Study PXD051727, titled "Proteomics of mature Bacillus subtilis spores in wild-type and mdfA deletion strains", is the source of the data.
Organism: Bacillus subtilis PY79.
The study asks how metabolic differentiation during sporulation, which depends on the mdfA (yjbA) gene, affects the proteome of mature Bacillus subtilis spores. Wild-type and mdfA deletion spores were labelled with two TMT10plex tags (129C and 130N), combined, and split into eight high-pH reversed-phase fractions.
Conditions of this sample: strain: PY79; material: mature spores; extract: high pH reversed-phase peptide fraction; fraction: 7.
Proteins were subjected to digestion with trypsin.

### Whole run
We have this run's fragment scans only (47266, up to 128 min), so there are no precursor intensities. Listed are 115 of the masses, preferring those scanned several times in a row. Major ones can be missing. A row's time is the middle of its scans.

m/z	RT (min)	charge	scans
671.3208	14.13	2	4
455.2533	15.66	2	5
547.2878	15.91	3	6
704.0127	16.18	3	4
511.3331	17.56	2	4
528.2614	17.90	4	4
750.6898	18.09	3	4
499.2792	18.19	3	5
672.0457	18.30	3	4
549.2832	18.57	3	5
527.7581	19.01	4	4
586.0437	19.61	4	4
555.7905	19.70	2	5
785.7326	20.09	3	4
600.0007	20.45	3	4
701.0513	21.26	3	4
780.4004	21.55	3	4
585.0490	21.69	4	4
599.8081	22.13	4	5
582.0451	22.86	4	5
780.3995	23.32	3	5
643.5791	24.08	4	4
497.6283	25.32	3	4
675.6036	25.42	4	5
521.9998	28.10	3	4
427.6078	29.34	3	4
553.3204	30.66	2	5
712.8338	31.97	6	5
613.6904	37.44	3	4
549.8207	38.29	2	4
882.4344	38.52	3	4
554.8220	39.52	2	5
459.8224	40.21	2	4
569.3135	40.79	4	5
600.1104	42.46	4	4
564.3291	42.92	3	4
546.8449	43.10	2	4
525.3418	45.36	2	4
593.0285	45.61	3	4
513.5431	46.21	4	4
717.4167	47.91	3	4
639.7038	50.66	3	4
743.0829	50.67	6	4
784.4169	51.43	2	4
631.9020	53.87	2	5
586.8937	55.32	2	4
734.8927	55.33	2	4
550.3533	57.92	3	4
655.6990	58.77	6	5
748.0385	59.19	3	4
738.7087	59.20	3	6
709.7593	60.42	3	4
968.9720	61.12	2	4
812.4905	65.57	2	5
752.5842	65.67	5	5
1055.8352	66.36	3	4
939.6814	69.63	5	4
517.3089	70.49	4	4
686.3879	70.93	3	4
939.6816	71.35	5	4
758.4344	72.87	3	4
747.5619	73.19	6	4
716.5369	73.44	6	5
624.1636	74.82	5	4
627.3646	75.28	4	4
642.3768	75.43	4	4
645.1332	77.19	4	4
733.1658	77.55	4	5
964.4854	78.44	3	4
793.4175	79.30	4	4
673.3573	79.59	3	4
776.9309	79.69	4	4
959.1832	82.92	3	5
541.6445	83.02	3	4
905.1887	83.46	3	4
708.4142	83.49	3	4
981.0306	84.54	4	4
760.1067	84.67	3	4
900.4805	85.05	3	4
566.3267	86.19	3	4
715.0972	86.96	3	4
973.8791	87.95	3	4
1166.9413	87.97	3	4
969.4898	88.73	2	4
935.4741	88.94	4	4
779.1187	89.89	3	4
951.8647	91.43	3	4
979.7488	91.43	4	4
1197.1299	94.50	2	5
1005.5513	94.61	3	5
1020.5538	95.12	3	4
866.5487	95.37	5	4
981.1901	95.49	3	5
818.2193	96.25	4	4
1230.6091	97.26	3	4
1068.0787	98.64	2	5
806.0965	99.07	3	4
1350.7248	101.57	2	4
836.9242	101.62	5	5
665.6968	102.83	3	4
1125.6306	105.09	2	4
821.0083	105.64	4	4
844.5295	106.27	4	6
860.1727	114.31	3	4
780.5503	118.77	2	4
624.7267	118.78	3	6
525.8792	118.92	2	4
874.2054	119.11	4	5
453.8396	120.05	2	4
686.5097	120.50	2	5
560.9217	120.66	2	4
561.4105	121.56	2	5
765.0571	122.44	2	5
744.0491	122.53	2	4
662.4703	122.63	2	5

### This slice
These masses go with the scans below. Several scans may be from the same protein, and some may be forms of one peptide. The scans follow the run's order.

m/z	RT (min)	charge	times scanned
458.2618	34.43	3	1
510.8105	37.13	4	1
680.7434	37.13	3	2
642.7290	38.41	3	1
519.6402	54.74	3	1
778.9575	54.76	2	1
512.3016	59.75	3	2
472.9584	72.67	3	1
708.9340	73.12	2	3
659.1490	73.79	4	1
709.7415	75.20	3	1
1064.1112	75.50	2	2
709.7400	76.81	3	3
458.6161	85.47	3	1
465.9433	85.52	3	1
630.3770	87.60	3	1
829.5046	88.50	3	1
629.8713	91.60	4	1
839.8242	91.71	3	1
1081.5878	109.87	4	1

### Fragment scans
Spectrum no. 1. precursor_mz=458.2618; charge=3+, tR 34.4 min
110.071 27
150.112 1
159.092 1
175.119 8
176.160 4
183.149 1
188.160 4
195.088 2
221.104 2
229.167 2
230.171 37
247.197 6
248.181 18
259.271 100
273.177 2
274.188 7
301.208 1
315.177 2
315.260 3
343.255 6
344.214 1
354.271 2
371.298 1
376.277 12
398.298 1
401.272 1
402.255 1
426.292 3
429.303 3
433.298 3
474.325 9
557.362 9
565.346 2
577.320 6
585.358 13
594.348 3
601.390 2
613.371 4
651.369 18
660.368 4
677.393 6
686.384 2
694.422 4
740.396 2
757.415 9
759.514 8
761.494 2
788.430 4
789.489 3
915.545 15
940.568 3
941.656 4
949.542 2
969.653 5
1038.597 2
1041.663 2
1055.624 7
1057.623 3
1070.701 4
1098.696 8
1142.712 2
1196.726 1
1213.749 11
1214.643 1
Matched peaks: 376.277 y1; 594.348 y2; 651.369 y3; 788.430 y4; 343.255 b1; 585.358 b3; 577.320 y2-NH3; 315.260 a1; 429.303 a2; 557.362 a3; 110.071 imm H; 159.092 imm W; 230.171 cleaved tag
Best hit: [TMT6plex]-LNQHGW[Dioxidation]K[TMT6plex]
Conf.: 0.90
Protein: Surfactin synthase subunit 2 (srfAB, Q04747) (or a close relative)

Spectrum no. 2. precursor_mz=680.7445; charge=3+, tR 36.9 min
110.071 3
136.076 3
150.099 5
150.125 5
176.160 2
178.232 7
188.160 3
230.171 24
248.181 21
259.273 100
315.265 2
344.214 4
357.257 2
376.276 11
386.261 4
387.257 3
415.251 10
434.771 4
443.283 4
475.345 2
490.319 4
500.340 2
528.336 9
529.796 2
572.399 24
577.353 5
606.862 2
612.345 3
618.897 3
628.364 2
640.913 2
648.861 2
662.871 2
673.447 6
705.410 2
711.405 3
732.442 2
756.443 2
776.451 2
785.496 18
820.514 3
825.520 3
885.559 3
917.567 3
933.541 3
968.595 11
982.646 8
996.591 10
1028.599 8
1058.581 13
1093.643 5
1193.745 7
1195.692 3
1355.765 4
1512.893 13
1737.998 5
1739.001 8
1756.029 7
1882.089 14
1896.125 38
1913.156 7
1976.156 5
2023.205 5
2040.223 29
Matched peaks: 376.276 y1; 490.319 y3; 577.353 y4; 705.410 y5; 776.451 y6; 1058.581 y9; 529.796 y9^2; 1512.893 y11; 344.214 b1; 415.251 b2; 528.336 b3; 982.646 b5; 1193.745 b7; 732.442 b10^2; 387.257 a2; 500.340 a3; 2040.223 p; 230.171 cleaved tag
Best hit: [TMT6plex]-NALPK[TMT6plex]PNAAQSGGK[TMT6plex]
Conf.: 0.99
Protein: Surfactin synthase subunit 2 (srfAB, Q04747)

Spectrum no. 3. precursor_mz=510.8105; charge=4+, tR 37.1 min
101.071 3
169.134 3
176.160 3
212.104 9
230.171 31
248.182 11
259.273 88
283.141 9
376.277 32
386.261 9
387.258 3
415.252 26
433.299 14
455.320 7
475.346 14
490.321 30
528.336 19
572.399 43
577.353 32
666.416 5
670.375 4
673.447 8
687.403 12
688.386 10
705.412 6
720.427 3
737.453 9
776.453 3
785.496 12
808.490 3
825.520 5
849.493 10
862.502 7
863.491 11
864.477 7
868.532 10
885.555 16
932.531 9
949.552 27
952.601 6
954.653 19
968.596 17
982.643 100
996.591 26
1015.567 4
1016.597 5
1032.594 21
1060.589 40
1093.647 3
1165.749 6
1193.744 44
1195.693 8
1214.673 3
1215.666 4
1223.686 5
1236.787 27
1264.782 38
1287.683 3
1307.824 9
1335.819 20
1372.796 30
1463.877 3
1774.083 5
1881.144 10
The same neutral mass as scan 2, in a different charge state and at about the same time. Shared peaks include that scan's b3, b5, b7, y1, y3, y4, y5 and y6.
Matched peaks: 376.277 y1; 433.299 y2; 490.321 y3; 577.353 y4; 705.412 y5; 776.453 y6; 415.252 b2; 528.336 b3; 982.643 b5; 1193.744 b7; 1264.782 b8; 1335.819 b9; 1463.877 b10; 687.403 y5-H2O; 688.386 y5-NH3; 387.258 a2; 954.653 a5; 1165.749 a7; 1236.787 a8; 1307.824 a9; 283.141 int(PNA); 666.416 int(PK[TMT6plex]PN); 737.453 int(PK[TMT6plex]PNA); 808.490 int(PK[TMT6plex]PNAA); 101.071 imm Q; 230.171 cleaved tag
Best hit: [TMT6plex]-NALPK[TMT6plex]PNAAQSGGK[TMT6plex]
Conf.: 0.99
Protein: Surfactin synthase subunit 2 (srfAB, Q04747)

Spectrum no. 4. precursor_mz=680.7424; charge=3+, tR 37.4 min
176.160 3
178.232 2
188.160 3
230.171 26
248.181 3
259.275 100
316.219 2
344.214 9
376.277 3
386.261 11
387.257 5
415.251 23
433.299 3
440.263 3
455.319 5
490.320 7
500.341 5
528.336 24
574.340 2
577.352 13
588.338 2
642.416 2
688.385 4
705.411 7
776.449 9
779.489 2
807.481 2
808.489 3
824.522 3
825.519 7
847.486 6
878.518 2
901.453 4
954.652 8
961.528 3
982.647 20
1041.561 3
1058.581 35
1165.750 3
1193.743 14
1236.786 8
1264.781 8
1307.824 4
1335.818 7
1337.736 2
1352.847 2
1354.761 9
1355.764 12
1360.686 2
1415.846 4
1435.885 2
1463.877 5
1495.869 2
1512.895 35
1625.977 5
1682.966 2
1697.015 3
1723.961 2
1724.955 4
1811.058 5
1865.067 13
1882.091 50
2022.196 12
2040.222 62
Same precursor as scan 2. The peaks in common include that scan's b7, y1, y3, y4, y5, y6, y9 and y11.
Matched peaks: 376.277 y1; 433.299 y2; 490.320 y3; 577.352 y4; 705.411 y5; 776.449 y6; 847.486 y7; 961.528 y8; 1058.581 y9; 1415.846 y10; 1512.895 y11; 1625.977 y12; 1697.015 y13; 344.214 b1; 415.251 b2; 528.336 b3; 982.647 b5; 1193.743 b7; 1264.781 b8; 1335.818 b9; 1463.877 b10; 688.385 y5-NH3; 1041.561 y9-NH3; 1495.869 y11-NH3; 316.219 a1; 387.257 a2; 500.341 a3; 954.652 a5; 1165.750 a7; 1236.786 a8; 1307.824 a9; 1435.885 a10; 2040.222 p; 455.319 int(PK[TMT6plex]); 808.489 int(PK[TMT6plex]PNAA); 230.171 cleaved tag
Best hit: [TMT6plex]-NALPK[TMT6plex]PNAAQSGGK[TMT6plex]
Conf.: 0.99
Protein: Surfactin synthase subunit 2 (srfAB, Q04747)

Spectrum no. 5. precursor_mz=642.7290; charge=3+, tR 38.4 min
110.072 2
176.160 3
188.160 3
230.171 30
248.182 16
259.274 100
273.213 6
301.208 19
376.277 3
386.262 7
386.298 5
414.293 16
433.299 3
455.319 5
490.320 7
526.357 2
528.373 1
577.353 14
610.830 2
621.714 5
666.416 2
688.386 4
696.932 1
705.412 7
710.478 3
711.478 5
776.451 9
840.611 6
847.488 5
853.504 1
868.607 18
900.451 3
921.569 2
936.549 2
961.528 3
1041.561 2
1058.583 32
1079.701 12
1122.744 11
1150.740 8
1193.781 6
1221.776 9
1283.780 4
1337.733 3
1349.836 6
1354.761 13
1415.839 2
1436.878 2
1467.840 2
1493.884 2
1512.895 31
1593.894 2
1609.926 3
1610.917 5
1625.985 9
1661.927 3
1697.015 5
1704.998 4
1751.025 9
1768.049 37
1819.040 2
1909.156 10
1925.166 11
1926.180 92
Against scan 4, the neutral mass is about 114.04 Da lighter. Recurring here: scan 4's y5, y6, y7, y8, y9, y10, y11 and y12. Shifted by that mass: that scan's b2 to 301.208 (b1 here), b3 to 414.293 (b2 here), b5 to 868.607 (b4 here), b7 to 1079.701 (b6 here), b8 to 1150.740 (b7 here).
Matched peaks: 376.277 y1; 433.299 y2; 490.320 y3; 577.353 y4; 705.412 y5; 776.451 y6; 847.488 y7; 961.528 y8; 1058.583 y9; 1415.839 y10; 1512.895 y11; 1625.985 y12; 301.208 b1; 414.293 b2; 868.607 b4; 1079.701 b6; 1150.740 b7; 1221.776 b8; 1349.836 b9; 1436.878 b10; 1493.884 b11; 688.386 y5-NH3; 1041.561 y9-NH3; 666.416 b9-H2O^2; 273.213 a1; 386.298 a2; 840.611 a4; 1122.744 a7; 1193.781 a8; 1926.180 p; 230.171 cleaved tag
Best hit: [TMT6plex]-ALPK[TMT6plex]PNAAQSGGK[TMT6plex]
Conf.: 0.99
Protein: Surfactin synthase subunit 2 (srfAB, Q04747)

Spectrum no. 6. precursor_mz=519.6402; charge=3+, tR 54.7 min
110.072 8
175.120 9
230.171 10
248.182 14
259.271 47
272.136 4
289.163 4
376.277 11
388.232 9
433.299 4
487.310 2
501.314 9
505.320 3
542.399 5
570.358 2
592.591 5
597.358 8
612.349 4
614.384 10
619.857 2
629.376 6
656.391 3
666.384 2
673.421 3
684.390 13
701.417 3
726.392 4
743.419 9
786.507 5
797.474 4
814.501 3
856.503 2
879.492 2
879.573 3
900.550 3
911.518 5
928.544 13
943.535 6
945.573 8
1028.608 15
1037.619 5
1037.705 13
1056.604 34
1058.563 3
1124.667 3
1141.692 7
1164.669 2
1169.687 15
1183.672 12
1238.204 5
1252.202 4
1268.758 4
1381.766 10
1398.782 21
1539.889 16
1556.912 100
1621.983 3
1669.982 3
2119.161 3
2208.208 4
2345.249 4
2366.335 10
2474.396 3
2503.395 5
Matched peaks: 175.120 y1; 289.163 y2; 388.232 y3; 501.314 y4; 629.376 y5; 743.419 y6; 856.503 y7; 943.535 y8; 1058.563 y9; 614.384 b3; 701.417 b4; 814.501 b5; 928.544 b6; 1056.604 b7; 1169.687 b8; 1268.758 b9; 272.136 y2-NH3; 612.349 y5-NH3; 726.392 y6-NH3; 597.358 b3-NH3; 684.390 b4-NH3; 797.474 b5-NH3; 911.518 b6-NH3; 673.421 a4; 786.507 a5; 900.550 a6; 1028.608 a7; 1141.692 a8; 1556.912 p; 230.171 cleaved tag
Best hit: [TMT6plex]-LRDSLNQLVNR
Conf.: 0.99
Protein: Surfactin synthase subunit 2 (srfAB, Q04747)

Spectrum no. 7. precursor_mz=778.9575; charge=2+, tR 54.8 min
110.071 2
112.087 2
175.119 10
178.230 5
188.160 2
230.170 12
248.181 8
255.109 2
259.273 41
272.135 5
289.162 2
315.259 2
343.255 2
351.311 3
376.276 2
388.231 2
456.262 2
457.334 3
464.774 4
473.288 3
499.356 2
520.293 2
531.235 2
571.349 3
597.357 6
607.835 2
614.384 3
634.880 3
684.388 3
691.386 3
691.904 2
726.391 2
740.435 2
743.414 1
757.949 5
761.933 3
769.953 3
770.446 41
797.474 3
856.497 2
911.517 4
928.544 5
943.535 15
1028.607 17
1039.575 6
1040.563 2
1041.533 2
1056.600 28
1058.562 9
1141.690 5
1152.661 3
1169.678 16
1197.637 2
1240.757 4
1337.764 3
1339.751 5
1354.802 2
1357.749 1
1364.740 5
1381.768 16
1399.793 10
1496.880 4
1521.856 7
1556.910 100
The same neutral mass as scan 6, at another charge and at about the same time. Recurring here: that scan's b8, y1, y2, y3, y6, y7, y8 and y9.
Matched peaks: 175.119 y1; 289.162 y2; 388.231 y3; 743.414 y6; 856.497 y7; 943.535 y8; 1058.562 y9; 607.835 y10^2; 343.255 b1; 499.356 b2; 614.384 b3; 928.544 b6; 464.774 b6^2; 1056.600 b7; 1169.678 b8; 634.880 b9^2; 691.904 b10^2; 272.135 y2-NH3; 726.391 y6-NH3; 1041.533 y9-NH3; 1197.637 y10-NH3; 597.357 b3-NH3; 684.388 b4-NH3; 797.474 b5-NH3; 911.517 b6-NH3; 456.262 b6-NH3^2; 1039.575 b7-NH3; 520.293 b7-NH3^2; 1152.661 b8-NH3; 315.259 a1; 1028.607 a7; 1141.690 a8; 769.953 p-H2O^2; 770.446 p-NH3^2; 1556.910 p; 112.087 imm R-NH3; 230.170 cleaved tag
Best hit: [TMT6plex]-LRDSLNQLVNR
Conf.: 0.99
Protein: Surfactin synthase subunit 2 (srfAB, Q04747)

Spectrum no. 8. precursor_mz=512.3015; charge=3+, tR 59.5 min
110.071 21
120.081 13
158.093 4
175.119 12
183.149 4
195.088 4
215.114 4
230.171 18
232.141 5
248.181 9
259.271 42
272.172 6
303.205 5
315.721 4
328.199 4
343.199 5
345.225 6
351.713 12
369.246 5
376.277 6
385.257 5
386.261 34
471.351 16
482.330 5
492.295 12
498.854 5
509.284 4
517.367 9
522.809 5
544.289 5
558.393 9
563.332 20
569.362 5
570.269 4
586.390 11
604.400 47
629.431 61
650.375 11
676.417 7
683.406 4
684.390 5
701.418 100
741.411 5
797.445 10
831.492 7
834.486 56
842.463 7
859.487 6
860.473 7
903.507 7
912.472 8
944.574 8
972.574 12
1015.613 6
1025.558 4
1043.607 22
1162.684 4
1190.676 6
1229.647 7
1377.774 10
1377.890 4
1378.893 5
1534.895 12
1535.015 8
Matched peaks: 175.119 y1; 232.141 y2; 345.225 y3; 492.295 y4; 563.332 y5; 676.417 y6; 834.486 y8; 586.390 b3; 701.418 b4; 859.487 b6; 972.574 b7; 1043.607 b8; 1190.676 b9; 158.093 y1-NH3; 215.114 y2-NH3; 328.199 y3-NH3; 482.330 b2-NH3; 569.362 b3-NH3; 683.406 b4-H2O; 684.390 b4-NH3; 741.411 b5-NH3; 842.463 b6-NH3; 558.393 a3; 831.492 a6; 944.574 a7; 1015.613 a8; 1162.684 a9; 1534.895 p; 343.199 int(GTLA); 120.081 imm F; 230.171 cleaved tag
Best hit: [TMT6plex]-RLSDGTLAFIGR
Conf.: 0.99
Protein: Surfactin synthase subunit 2 (srfAB, Q04747)

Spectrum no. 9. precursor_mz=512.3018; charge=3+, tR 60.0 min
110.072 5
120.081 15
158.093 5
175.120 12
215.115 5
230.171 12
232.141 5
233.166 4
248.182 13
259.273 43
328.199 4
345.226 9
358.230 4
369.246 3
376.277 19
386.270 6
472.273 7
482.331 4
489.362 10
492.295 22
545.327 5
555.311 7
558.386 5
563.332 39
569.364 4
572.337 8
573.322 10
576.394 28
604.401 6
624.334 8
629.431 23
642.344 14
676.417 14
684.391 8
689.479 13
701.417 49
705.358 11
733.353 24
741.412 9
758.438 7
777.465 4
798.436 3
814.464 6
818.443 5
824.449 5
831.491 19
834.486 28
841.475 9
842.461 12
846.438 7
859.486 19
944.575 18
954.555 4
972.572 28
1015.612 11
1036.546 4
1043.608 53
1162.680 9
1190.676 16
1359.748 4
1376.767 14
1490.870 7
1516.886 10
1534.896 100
The same precursor as scan 8. The peaks in common include that scan's b9, y1, y2, y3, y4, y5, y6 and y8.
Matched peaks: 175.120 y1; 232.141 y2; 345.226 y3; 492.295 y4; 563.332 y5; 676.417 y6; 777.465 y7; 834.486 y8; 1036.546 y10; 386.270 b1; 701.417 b4; 758.438 b5; 859.486 b6; 972.572 b7; 1043.608 b8; 1190.676 b9; 158.093 y1-NH3; 215.115 y2-NH3; 328.199 y3-NH3; 482.331 b2-NH3; 569.364 b3-NH3; 684.391 b4-NH3; 741.412 b5-NH3; 841.475 b6-H2O; 842.461 b6-NH3; 954.555 b7-H2O; 831.491 a6; 944.575 a7; 1015.612 a8; 1162.680 a9; 1534.896 p; 120.081 imm F; 230.171 cleaved tag
Best hit: [TMT6plex]-RLSDGTLAFIGR
Conf.: 0.99
Protein: Surfactin synthase subunit 2 (srfAB, Q04747)

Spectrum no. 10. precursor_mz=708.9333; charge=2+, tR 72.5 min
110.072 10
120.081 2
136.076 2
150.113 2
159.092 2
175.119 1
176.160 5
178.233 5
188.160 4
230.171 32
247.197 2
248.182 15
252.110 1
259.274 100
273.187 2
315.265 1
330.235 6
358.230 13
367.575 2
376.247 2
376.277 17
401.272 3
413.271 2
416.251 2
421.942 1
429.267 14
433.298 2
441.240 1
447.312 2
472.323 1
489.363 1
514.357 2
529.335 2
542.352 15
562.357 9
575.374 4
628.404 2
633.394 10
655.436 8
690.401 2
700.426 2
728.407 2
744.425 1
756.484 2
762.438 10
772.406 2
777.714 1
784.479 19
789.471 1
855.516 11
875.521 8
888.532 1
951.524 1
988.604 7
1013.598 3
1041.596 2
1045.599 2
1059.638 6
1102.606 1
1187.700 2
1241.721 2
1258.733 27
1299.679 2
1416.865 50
Matched peaks: 376.277 y1; 562.357 y2; 633.394 y3; 762.438 y4; 875.521 y5; 988.604 y6; 1059.638 y7; 358.230 b1; 429.267 b2; 542.352 b3; 655.436 b4; 784.479 b5; 855.516 b6; 1041.596 b7; 744.425 y4-H2O; 330.235 a1; 401.272 a2; 514.357 a3; 756.484 a5; 1013.598 a7; 700.426 p-NH3^2; 1416.865 p; 159.092 imm W; 230.171 cleaved tag
Best hit: [TMT6plex]-QALLEAWK[TMT6plex]
Conf.: 0.99
Protein: Surfactin synthase subunit 2 (srfAB, Q04747) (or a close relative)
Likely interfering peptide: [TMT6plex]-WLVVDAAGK[TMT6plex] (2+, m/z 708.93): 433.298 y2; 529.335 b2; 575.374 y4; 628.404 b3; 690.401 y5; 789.471 y6; 888.532 y7

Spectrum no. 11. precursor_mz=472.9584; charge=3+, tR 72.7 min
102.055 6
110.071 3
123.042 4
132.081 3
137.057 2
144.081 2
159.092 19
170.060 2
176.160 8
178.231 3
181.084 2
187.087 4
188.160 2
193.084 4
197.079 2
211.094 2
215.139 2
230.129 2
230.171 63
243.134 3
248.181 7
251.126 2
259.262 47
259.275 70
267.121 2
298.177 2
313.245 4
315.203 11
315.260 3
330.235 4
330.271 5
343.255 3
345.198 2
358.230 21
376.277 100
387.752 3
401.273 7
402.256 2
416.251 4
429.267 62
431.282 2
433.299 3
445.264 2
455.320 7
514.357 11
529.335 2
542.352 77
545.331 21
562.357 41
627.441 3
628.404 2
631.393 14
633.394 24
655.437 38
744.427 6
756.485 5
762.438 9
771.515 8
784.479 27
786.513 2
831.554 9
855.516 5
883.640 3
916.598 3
The same neutral mass as scan 10, at another charge and at about the same time. The peaks in common include that scan's b3, b4, b5, b6, y1, y2, y3 and y4.
Matched peaks: 376.277 y1; 562.357 y2; 633.394 y3; 762.438 y4; 358.230 b1; 429.267 b2; 542.352 b3; 655.437 b4; 784.479 b5; 855.516 b6; 545.331 y2-NH3; 744.427 y4-H2O; 330.235 a1; 401.273 a2; 514.357 a3; 627.441 a4; 756.485 a5; 215.139 int(LE-CO); 243.134 int(LE); 102.055 imm E; 159.092 imm W; 230.171 cleaved tag
Best hit: [TMT6plex]-QALLEAWK[TMT6plex]
Conf.: 0.99
Protein: Surfactin synthase subunit 2 (srfAB, Q04747) (or a close relative)

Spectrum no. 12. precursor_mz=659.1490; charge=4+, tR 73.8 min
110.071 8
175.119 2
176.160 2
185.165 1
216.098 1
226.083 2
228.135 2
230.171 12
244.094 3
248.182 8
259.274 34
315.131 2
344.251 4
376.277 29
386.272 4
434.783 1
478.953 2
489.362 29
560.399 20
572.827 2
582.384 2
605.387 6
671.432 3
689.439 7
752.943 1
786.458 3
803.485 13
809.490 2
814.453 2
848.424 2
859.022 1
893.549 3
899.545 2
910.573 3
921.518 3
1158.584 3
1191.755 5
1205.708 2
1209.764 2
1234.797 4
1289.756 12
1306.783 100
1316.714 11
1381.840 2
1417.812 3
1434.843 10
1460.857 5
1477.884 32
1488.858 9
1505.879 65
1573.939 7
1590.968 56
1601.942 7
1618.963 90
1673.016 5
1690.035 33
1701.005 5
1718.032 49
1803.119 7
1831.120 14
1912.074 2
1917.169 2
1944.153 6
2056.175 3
Matched peaks: 376.277 y1; 489.362 y2; 560.399 y3; 689.439 y4; 803.485 y5; 386.272 b1; 910.573 b6; 1191.755 b9; 1306.783 b10; 1434.843 b12; 478.953 b12^3; 1505.879 b13; 1618.963 b14; 1718.032 b15; 1831.120 b16; 671.432 y4-H2O; 786.458 y5-NH3; 899.545 y6-NH3; 893.549 b6-NH3; 1289.756 b10-NH3; 1417.812 b12-NH3; 1488.858 b13-NH3; 1601.942 b14-NH3; 1701.005 b15-NH3; 2056.175 b18-H2O; 1477.884 a13; 1590.968 a14; 1690.035 a15; 1803.119 a16; 216.098 int(NE-CO); 226.083 int(NE-H2O); 228.135 int(LN); 244.094 int(NE); 315.131 int(NEA); 230.171 cleaved tag
Best hit: [TMT6plex]-RPTIGRPIAN[Deamidated]AGALVLNEALK[TMT6plex]
Conf.: 0.80
Not ruled out: [TMT6plex]-RPTIGR[Deamidated]PIANAGALVLNEALK[TMT6plex] - 0.15
The doubt is over which residue is modified.
Protein: Surfactin synthase subunit 2 (srfAB, Q04747)

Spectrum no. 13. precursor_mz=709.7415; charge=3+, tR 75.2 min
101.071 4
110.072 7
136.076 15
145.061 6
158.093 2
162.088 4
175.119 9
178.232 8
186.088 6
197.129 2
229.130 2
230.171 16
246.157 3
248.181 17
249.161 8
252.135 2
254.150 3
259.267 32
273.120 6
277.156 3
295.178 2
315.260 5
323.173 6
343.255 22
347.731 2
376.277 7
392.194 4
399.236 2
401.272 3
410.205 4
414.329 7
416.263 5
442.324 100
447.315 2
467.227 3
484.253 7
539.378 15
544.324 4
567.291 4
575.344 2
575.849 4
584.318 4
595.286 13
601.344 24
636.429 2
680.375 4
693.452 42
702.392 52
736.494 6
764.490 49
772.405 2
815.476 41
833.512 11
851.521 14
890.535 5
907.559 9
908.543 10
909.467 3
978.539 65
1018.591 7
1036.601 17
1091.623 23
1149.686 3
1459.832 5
Matched peaks: 175.119 y1; 246.157 y2; 416.263 y4; 544.324 y5; 601.344 y6; 702.392 y7; 815.476 y8; 978.539 y9; 1091.623 y10; 343.255 b1; 442.324 b2; 539.378 b3; 636.429 b4; 693.452 b5; 764.490 b6; 851.521 b7; 908.543 b8; 1036.601 b9; 1149.686 b10; 158.093 y1-NH3; 229.130 y2-NH3; 399.236 y4-NH3; 584.318 y6-NH3; 833.512 b7-H2O; 890.535 b8-H2O; 1018.591 b9-H2O; 315.260 a1; 414.329 a2; 736.494 a6; 145.061 int(SG); 186.088 int(GQ); 197.129 int(VP); 249.161 int(LY-CO); 252.135 int(PPG); 273.120 int(SGQ); 277.156 int(LY); 323.173 int(PPGA); 410.205 int(PPGAS); 467.227 int(PPGASG); 101.071 imm Q; 136.076 imm Y; 230.171 cleaved tag
Best hit: [TMT6plex]-LVPPGASGQLYITGQGLAR
Conf.: 0.50
Not ruled out: [TMT6plex]-IVPPGASGQLYITGQGLAR - 0.50
Leucine and isoleucine cannot be told apart here.
Protein: Surfactin synthase subunit 2 (srfAB, Q04747)

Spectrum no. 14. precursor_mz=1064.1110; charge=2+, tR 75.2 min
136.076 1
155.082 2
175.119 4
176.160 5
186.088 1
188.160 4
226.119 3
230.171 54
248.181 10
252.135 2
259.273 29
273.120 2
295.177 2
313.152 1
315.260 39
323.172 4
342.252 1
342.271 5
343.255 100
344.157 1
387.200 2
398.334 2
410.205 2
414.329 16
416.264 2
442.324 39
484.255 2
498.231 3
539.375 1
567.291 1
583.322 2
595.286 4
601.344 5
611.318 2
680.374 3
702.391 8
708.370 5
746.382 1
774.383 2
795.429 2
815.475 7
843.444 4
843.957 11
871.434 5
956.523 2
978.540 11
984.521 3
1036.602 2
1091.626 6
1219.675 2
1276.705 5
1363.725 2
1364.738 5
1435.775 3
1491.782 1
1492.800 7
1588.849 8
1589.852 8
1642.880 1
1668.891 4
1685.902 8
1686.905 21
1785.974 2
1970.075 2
Matched peaks: 175.119 y1; 416.264 y4; 601.344 y6; 702.391 y7; 815.475 y8; 978.540 y9; 1091.626 y10; 1219.675 y11; 1276.705 y12; 1363.725 y13; 1588.849 y16; 1685.902 y17; 343.255 b1; 442.324 b2; 539.375 b3; 1036.602 b9; 315.260 a1; 414.329 a2; 155.082 int(PG); 186.088 int(GQ); 226.119 int(PGA); 252.135 int(PPG); 273.120 int(SGQ); 313.152 int(PGAS); 323.172 int(PPGA); 344.157 int(ASGQ); 410.205 int(PPGAS); 498.231 int(PGASGQ); 136.076 imm Y; 230.171 cleaved tag; 1589.852 y16 isotope
Best hit: [TMT6plex]-LVPPGASGQLYITGQGLAR
Conf.: 0.50
Not ruled out: [TMT6plex]-IVPPGASGQLYITGQGLAR - 0.50
Leucine and isoleucine cannot be told apart here.
Protein: Surfactin synthase subunit 2 (srfAB, Q04747)

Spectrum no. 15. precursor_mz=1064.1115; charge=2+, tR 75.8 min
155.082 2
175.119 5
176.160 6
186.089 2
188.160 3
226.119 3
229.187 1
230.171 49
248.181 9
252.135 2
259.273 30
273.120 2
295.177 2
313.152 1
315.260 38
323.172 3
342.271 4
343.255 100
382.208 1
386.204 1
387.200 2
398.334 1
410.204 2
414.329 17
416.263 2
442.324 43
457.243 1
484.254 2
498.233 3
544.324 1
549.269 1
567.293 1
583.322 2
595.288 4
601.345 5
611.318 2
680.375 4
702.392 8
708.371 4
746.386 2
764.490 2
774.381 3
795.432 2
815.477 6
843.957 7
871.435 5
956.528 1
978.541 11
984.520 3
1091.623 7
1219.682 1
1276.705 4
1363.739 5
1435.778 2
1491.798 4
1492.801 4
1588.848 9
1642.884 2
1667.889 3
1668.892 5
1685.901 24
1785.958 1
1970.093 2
Matched peaks: 175.119 y1; 416.263 y4; 544.324 y5; 601.345 y6; 702.392 y7; 815.477 y8; 978.541 y9; 1091.623 y10; 1219.682 y11; 1276.705 y12; 1363.739 y13; 1491.798 y15; 1588.848 y16; 1685.901 y17; 343.255 b1; 442.324 b2; 764.490 b6; 1667.889 y17-H2O; 315.260 a1; 414.329 a2; 155.082 int(PG); 186.089 int(GQ); 226.119 int(PGA); 252.135 int(PPG); 273.120 int(SGQ); 313.152 int(PGAS); 323.172 int(PPGA); 386.204 int(SGQL); 410.204 int(PPGAS); 498.233 int(PGASGQ); 230.171 cleaved tag; 1492.801 y15 isotope; 1668.892 y17-H2O isotope
Best hit: [TMT6plex]-LVPPGASGQLYITGQGLAR
Conf.: 0.50
Not ruled out: [TMT6plex]-IVPPGASGQLYITGQGLAR - 0.50
Leucine and isoleucine cannot be told apart here.
Protein: Surfactin synthase subunit 2 (srfAB, Q04747)

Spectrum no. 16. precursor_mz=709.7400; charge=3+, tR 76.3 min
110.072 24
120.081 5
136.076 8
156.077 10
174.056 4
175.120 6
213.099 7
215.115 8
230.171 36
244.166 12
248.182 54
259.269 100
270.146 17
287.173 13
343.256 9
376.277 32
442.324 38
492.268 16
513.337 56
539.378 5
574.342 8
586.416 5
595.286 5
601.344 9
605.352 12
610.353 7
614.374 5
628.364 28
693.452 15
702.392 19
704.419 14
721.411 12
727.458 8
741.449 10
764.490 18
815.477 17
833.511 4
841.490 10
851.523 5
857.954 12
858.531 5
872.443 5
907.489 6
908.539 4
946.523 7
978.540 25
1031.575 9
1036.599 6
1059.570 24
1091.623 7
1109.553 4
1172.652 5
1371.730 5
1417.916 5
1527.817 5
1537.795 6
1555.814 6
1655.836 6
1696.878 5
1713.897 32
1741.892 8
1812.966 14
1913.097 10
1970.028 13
Matched peaks: 175.120 y1; 601.344 y6; 702.392 y7; 815.477 y8; 978.540 y9; 1091.623 y10; 343.256 b1; 442.324 b2; 539.378 b3; 693.452 b5; 764.490 b6; 851.523 b7; 908.539 b8; 1036.599 b9; 833.511 b7-H2O; 136.076 imm Y; 230.171 cleaved tag
Best hit: [TMT6plex]-LVPPGASGQLYITGQGLAR
Conf.: 0.50
Not ruled out: [TMT6plex]-IVPPGASGQLYITGQGLAR - 0.50
Leucine and isoleucine cannot be told apart here.
Protein: Surfactin synthase subunit 2 (srfAB, Q04747)

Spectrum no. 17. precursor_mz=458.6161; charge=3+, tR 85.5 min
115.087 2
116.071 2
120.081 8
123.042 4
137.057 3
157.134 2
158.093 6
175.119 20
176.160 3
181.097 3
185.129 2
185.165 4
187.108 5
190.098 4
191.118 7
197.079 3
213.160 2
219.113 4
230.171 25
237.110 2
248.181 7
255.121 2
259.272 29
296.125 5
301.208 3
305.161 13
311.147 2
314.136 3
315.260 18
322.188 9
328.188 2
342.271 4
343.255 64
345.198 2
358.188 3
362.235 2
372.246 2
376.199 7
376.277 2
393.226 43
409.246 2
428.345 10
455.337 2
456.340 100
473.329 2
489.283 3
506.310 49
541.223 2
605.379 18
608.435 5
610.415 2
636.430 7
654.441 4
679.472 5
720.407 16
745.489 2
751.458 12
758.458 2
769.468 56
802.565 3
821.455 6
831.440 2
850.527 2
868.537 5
Matched peaks: 175.119 y1; 322.188 y2; 393.226 y3; 506.310 y4; 605.379 y5; 720.407 y6; 821.455 y7; 343.255 b1; 456.340 b2; 654.441 b4; 769.468 b5; 868.537 b6; 158.093 y1-NH3; 305.161 y2-NH3; 376.199 y3-NH3; 489.283 y4-NH3; 636.430 b4-H2O; 751.458 b5-H2O; 850.527 b6-H2O; 315.260 a1; 428.345 a2; 157.134 int(IA-CO); 185.129 int(IA); 185.165 int(VI-CO); 191.118 int(AF-CO); 213.160 int(VI); 219.113 int(AF); 296.125 int(PTD-H2O); 314.136 int(PTD); 328.188 int(DVI); 120.081 imm F; 230.171 cleaved tag
Best hit: [TMT6plex]-IIPTDVIAFR
Conf.: 0.50
Not ruled out: [TMT6plex]-IIPTDVLAFR - 0.50
Leucine and isoleucine cannot be told apart here.
Protein: Surfactin synthase subunit 2 (srfAB, Q04747)

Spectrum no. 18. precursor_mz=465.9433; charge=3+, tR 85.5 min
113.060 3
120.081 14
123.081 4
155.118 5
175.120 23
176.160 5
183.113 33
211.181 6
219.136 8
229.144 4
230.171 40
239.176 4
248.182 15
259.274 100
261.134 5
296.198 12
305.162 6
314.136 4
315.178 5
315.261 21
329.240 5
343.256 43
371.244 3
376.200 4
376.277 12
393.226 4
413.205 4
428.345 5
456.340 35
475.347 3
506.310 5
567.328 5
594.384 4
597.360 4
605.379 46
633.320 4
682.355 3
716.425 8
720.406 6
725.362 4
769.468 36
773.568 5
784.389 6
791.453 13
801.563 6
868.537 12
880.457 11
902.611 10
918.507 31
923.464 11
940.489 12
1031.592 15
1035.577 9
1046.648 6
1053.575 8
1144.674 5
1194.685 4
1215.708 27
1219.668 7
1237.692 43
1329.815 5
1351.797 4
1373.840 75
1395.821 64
Matched peaks: 175.120 y1; 393.226 y3; 506.310 y4; 605.379 y5; 940.489 y8; 1053.575 y9; 343.256 b1; 456.340 b2; 791.453 b5; 305.162 y2-NH3; 376.200 y3-NH3; 725.362 y6-NH3; 923.464 y8-NH3; 315.261 a1; 428.345 a2; 1395.821 p; 120.081 imm F; 230.171 cleaved tag
Best hit: [TMT6plex]-IIPTDVIAFR plus a sodium ion in place of a proton (+21.982 Da), site not determined
Conf.: 0.45
Not ruled out: [TMT6plex]-IIPTDVLAFR + a sodium ion in place of a proton (+21.982 Da) (site open) - 0.45
Leucine and isoleucine cannot be told apart here.
Protein: Surfactin synthase subunit 2 (srfAB, Q04747)

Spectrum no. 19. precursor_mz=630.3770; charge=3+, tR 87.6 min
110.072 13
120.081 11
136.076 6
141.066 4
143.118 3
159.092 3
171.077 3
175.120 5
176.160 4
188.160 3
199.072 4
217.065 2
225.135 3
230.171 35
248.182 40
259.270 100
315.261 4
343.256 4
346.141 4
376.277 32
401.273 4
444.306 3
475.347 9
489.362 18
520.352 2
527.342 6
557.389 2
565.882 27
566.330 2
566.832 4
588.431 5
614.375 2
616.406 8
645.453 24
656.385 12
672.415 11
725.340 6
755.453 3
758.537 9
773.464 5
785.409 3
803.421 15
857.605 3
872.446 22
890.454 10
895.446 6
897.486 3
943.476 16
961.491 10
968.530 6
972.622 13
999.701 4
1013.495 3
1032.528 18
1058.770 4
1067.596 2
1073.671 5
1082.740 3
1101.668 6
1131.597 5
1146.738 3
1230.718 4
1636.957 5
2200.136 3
Matched peaks: 376.277 y1; 489.362 y2; 588.431 y3; 645.453 y4; 758.537 y5; 857.605 y6; 527.342 b3; 656.385 b4; 803.421 b5; 890.454 b6; 961.491 b7; 1032.528 b8; 1131.597 b9; 785.409 b5-H2O; 872.446 b6-H2O; 897.486 b7-CH4SO; 943.476 b7-H2O; 968.530 b8-CH4SO; 1067.596 b9-CH4SO; 230.171 cleaved tag
Best hit: [TMT6plex]-PSLEM[Oxidation]SAAVLGVLK[TMT6plex]
Conf.: 0.99
Protein: Surfactin synthase subunit 2 (srfAB, Q04747) (or a close relative)

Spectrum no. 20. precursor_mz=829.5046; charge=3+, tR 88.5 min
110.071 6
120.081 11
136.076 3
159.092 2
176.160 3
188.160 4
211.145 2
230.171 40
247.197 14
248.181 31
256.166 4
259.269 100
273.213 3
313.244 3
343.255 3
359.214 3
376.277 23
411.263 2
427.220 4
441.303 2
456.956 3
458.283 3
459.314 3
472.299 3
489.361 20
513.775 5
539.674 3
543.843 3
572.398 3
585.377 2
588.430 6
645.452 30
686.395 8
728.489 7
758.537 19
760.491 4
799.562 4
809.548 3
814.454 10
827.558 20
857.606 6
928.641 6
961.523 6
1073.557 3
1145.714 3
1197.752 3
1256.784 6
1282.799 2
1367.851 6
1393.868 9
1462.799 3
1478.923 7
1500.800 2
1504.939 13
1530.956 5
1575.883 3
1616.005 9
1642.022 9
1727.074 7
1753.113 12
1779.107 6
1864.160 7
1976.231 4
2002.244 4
Against scan 19, this peptide measures about 597.38 Da heavier. Recurring here: that scan's y1, y2, y3, y4, y5 and y6.
Matched peaks: 376.277 y1; 489.361 y2; 588.430 y3; 645.452 y4; 758.537 y5; 857.606 y6; 928.641 y7; 256.166 b3; 827.558 b6; 809.548 b6-H2O; 799.562 a6; 427.220 int(PSLE); 572.398 int(LTK[TMT6plex]); 230.171 cleaved tag
Best hit: VGVLTK[TMT6plex]PSLEM[Oxidation]SAAVLGVLK[TMT6plex]
Conf.: 0.85
Protein: Surfactin synthase subunit 2 (srfAB, Q04747) (or a close relative)

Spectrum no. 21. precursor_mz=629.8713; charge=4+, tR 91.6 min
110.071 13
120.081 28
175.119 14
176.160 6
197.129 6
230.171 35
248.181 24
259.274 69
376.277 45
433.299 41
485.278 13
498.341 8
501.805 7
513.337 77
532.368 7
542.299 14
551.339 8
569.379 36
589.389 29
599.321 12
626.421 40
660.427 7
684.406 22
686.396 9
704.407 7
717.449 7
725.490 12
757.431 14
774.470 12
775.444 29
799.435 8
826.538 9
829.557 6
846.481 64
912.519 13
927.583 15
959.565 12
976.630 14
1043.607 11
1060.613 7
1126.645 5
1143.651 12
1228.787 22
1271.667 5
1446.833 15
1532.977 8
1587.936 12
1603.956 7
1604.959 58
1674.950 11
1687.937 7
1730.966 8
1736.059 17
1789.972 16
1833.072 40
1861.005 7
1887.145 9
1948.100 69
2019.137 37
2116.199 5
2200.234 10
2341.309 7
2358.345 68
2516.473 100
Matched peaks: 175.119 y1; 498.341 y4; 569.379 y5; 684.406 y6; 799.435 y7; 912.519 y8; 1271.667 y11; 1687.937 y14; 829.557 b3; 976.630 b4; 1604.959 b9; 1833.072 b11; 1948.100 b12; 2019.137 b13; 2116.199 b14; 1228.787 b6-NH3; 1587.936 b9-NH3; 2516.473 p; 120.081 imm F; 230.171 cleaved tag
Best hit: [TMT6plex]-IK[TMT6plex]EFIRPFDLN[Deamidated]DAPLIR
Conf.: 0.99
Protein: Surfactin synthase subunit 2 (srfAB, Q04747)

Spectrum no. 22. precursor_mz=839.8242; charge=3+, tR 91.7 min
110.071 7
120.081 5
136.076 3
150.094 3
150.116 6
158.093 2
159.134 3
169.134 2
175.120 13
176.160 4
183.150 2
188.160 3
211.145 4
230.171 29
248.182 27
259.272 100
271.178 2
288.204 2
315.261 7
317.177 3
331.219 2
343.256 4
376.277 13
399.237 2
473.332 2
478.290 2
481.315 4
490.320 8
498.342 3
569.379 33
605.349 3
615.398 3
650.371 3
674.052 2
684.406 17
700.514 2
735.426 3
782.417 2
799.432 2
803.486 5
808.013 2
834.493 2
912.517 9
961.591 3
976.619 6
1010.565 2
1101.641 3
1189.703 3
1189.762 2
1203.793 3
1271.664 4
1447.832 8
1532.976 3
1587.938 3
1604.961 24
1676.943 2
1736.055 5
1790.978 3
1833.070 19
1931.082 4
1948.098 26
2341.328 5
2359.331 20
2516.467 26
Matched peaks: 175.120 y1; 288.204 y2; 498.342 y4; 569.379 y5; 684.406 y6; 799.432 y7; 912.517 y8; 1271.664 y11; 343.256 b1; 700.514 b2; 976.619 b4; 1604.961 b9; 1833.070 b11; 1948.098 b12; 158.093 y1-NH3; 271.178 y2-NH3; 481.315 y4-NH3; 1587.938 b9-NH3; 1931.082 b12-NH3; 315.261 a1; 2516.467 p; 120.081 imm F; 230.171 cleaved tag
Best hit: [TMT6plex]-IK[TMT6plex]EFIRPFDLN[Deamidated]DAPLIR with an M+1 precursor
Conf.: 0.90
Protein: Surfactin synthase subunit 2 (srfAB, Q04747)

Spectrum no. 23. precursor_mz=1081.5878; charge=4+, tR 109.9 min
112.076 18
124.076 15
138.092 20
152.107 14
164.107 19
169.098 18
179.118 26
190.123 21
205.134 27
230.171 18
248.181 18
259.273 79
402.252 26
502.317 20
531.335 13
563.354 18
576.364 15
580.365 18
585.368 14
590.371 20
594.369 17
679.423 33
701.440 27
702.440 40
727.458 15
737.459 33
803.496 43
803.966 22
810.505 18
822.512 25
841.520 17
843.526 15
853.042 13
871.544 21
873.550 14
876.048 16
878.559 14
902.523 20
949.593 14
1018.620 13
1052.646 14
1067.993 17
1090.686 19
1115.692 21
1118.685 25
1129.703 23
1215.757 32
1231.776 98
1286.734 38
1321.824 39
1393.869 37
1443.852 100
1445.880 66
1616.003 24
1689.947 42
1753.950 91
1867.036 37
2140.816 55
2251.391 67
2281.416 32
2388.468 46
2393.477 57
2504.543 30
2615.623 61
Matched peaks: 803.496 y5; 402.252 y5^2; 1286.734 y10; 531.335 b3; 1118.685 b6; 1231.776 b7; 1443.852 b9; 803.966 b10^2; 1753.950 b11; 1867.036 b12; 1689.947 b11-CH4SO; 1090.686 a6; 701.440 int(TLK[TMT6plex]E); 230.171 cleaved tag
Best hit: [TMT6plex]-STLK[TMT6plex]ETLPDYM[Oxidation]IPAFWVTLNELPVTAN[Deamidated]GK[TMT6plex]VDR
Conf.: 0.75
Protein: Surfactin synthase subunit 2 (srfAB, Q04747), if the peptide is right

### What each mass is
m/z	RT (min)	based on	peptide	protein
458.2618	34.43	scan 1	[TMT6plex]-LNQHGW[Dioxidation]K[TMT6plex]	srfAB (or a close relative)
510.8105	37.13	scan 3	[TMT6plex]-NALPK[TMT6plex]PNAAQSGGK[TMT6plex]	srfAB
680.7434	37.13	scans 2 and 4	[TMT6plex]-NALPK[TMT6plex]PNAAQSGGK[TMT6plex]	srfAB
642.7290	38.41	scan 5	[TMT6plex]-ALPK[TMT6plex]PNAAQSGGK[TMT6plex]	srfAB
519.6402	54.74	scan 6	[TMT6plex]-LRDSLNQLVNR	srfAB
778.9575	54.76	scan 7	[TMT6plex]-LRDSLNQLVNR	srfAB
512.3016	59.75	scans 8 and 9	[TMT6plex]-RLSDGTLAFIGR	srfAB
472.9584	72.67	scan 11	[TMT6plex]-QALLEAWK[TMT6plex]	srfAB (or a close relative)
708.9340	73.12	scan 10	[TMT6plex]-QALLEAWK[TMT6plex]	srfAB (or a close relative)
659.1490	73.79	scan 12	[TMT6plex]-RPTIGRPIAN[Deamidated]AGALVLNEALK[TMT6plex] (site uncertain)	srfAB
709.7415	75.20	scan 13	[TMT6plex]-LVPPGASGQLYITGQGLAR (I or L uncertain)	srfAB
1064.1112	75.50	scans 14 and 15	[TMT6plex]-LVPPGASGQLYITGQGLAR (I or L uncertain)	srfAB
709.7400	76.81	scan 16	[TMT6plex]-LVPPGASGQLYITGQGLAR (I or L uncertain)	srfAB
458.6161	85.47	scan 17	[TMT6plex]-IIPTDVIAFR (I or L uncertain)	srfAB
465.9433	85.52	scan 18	[TMT6plex]-IIPTDVIAFR + a sodium ion in place of a proton (+21.982 Da) (site open) (I or L uncertain)	srfAB
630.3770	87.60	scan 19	[TMT6plex]-PSLEM[Oxidation]SAAVLGVLK[TMT6plex]	srfAB (or a close relative)
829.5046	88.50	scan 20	VGVLTK[TMT6plex]PSLEM[Oxidation]SAAVLGVLK[TMT6plex]	srfAB (or a close relative)
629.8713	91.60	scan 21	[TMT6plex]-IK[TMT6plex]EFIRPFDLN[Deamidated]DAPLIR	srfAB
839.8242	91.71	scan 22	[TMT6plex]-IK[TMT6plex]EFIRPFDLN[Deamidated]DAPLIR with an M+1 precursor	srfAB
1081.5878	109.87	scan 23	[TMT6plex]-STLK[TMT6plex]ETLPDYM[Oxidation]IPAFWVTLNELPVTAN[Deamidated]GK[TMT6plex]VDR (uncertain)	srfAB, if the peptide is right

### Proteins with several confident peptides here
- Scans 1, 2, 3, 4, 5, 6, 7, 8, 9, 10, 11, 12, 13, 14, 15, 16, 17, 18, 19, 20, 21 and 22: 12 peptides of Surfactin synthase subunit 2 (srfAB, Q04747). These scans cover residues 1767-1776, 1813-1852, 1885-1896, 1988-2001, 2136-2146, 2187-2203, 2524-2531, 2594-2613 and 3079-3085 of its 3583 residues. 4 of the peptides could also come from a close relative. Scan 23 may belong here too.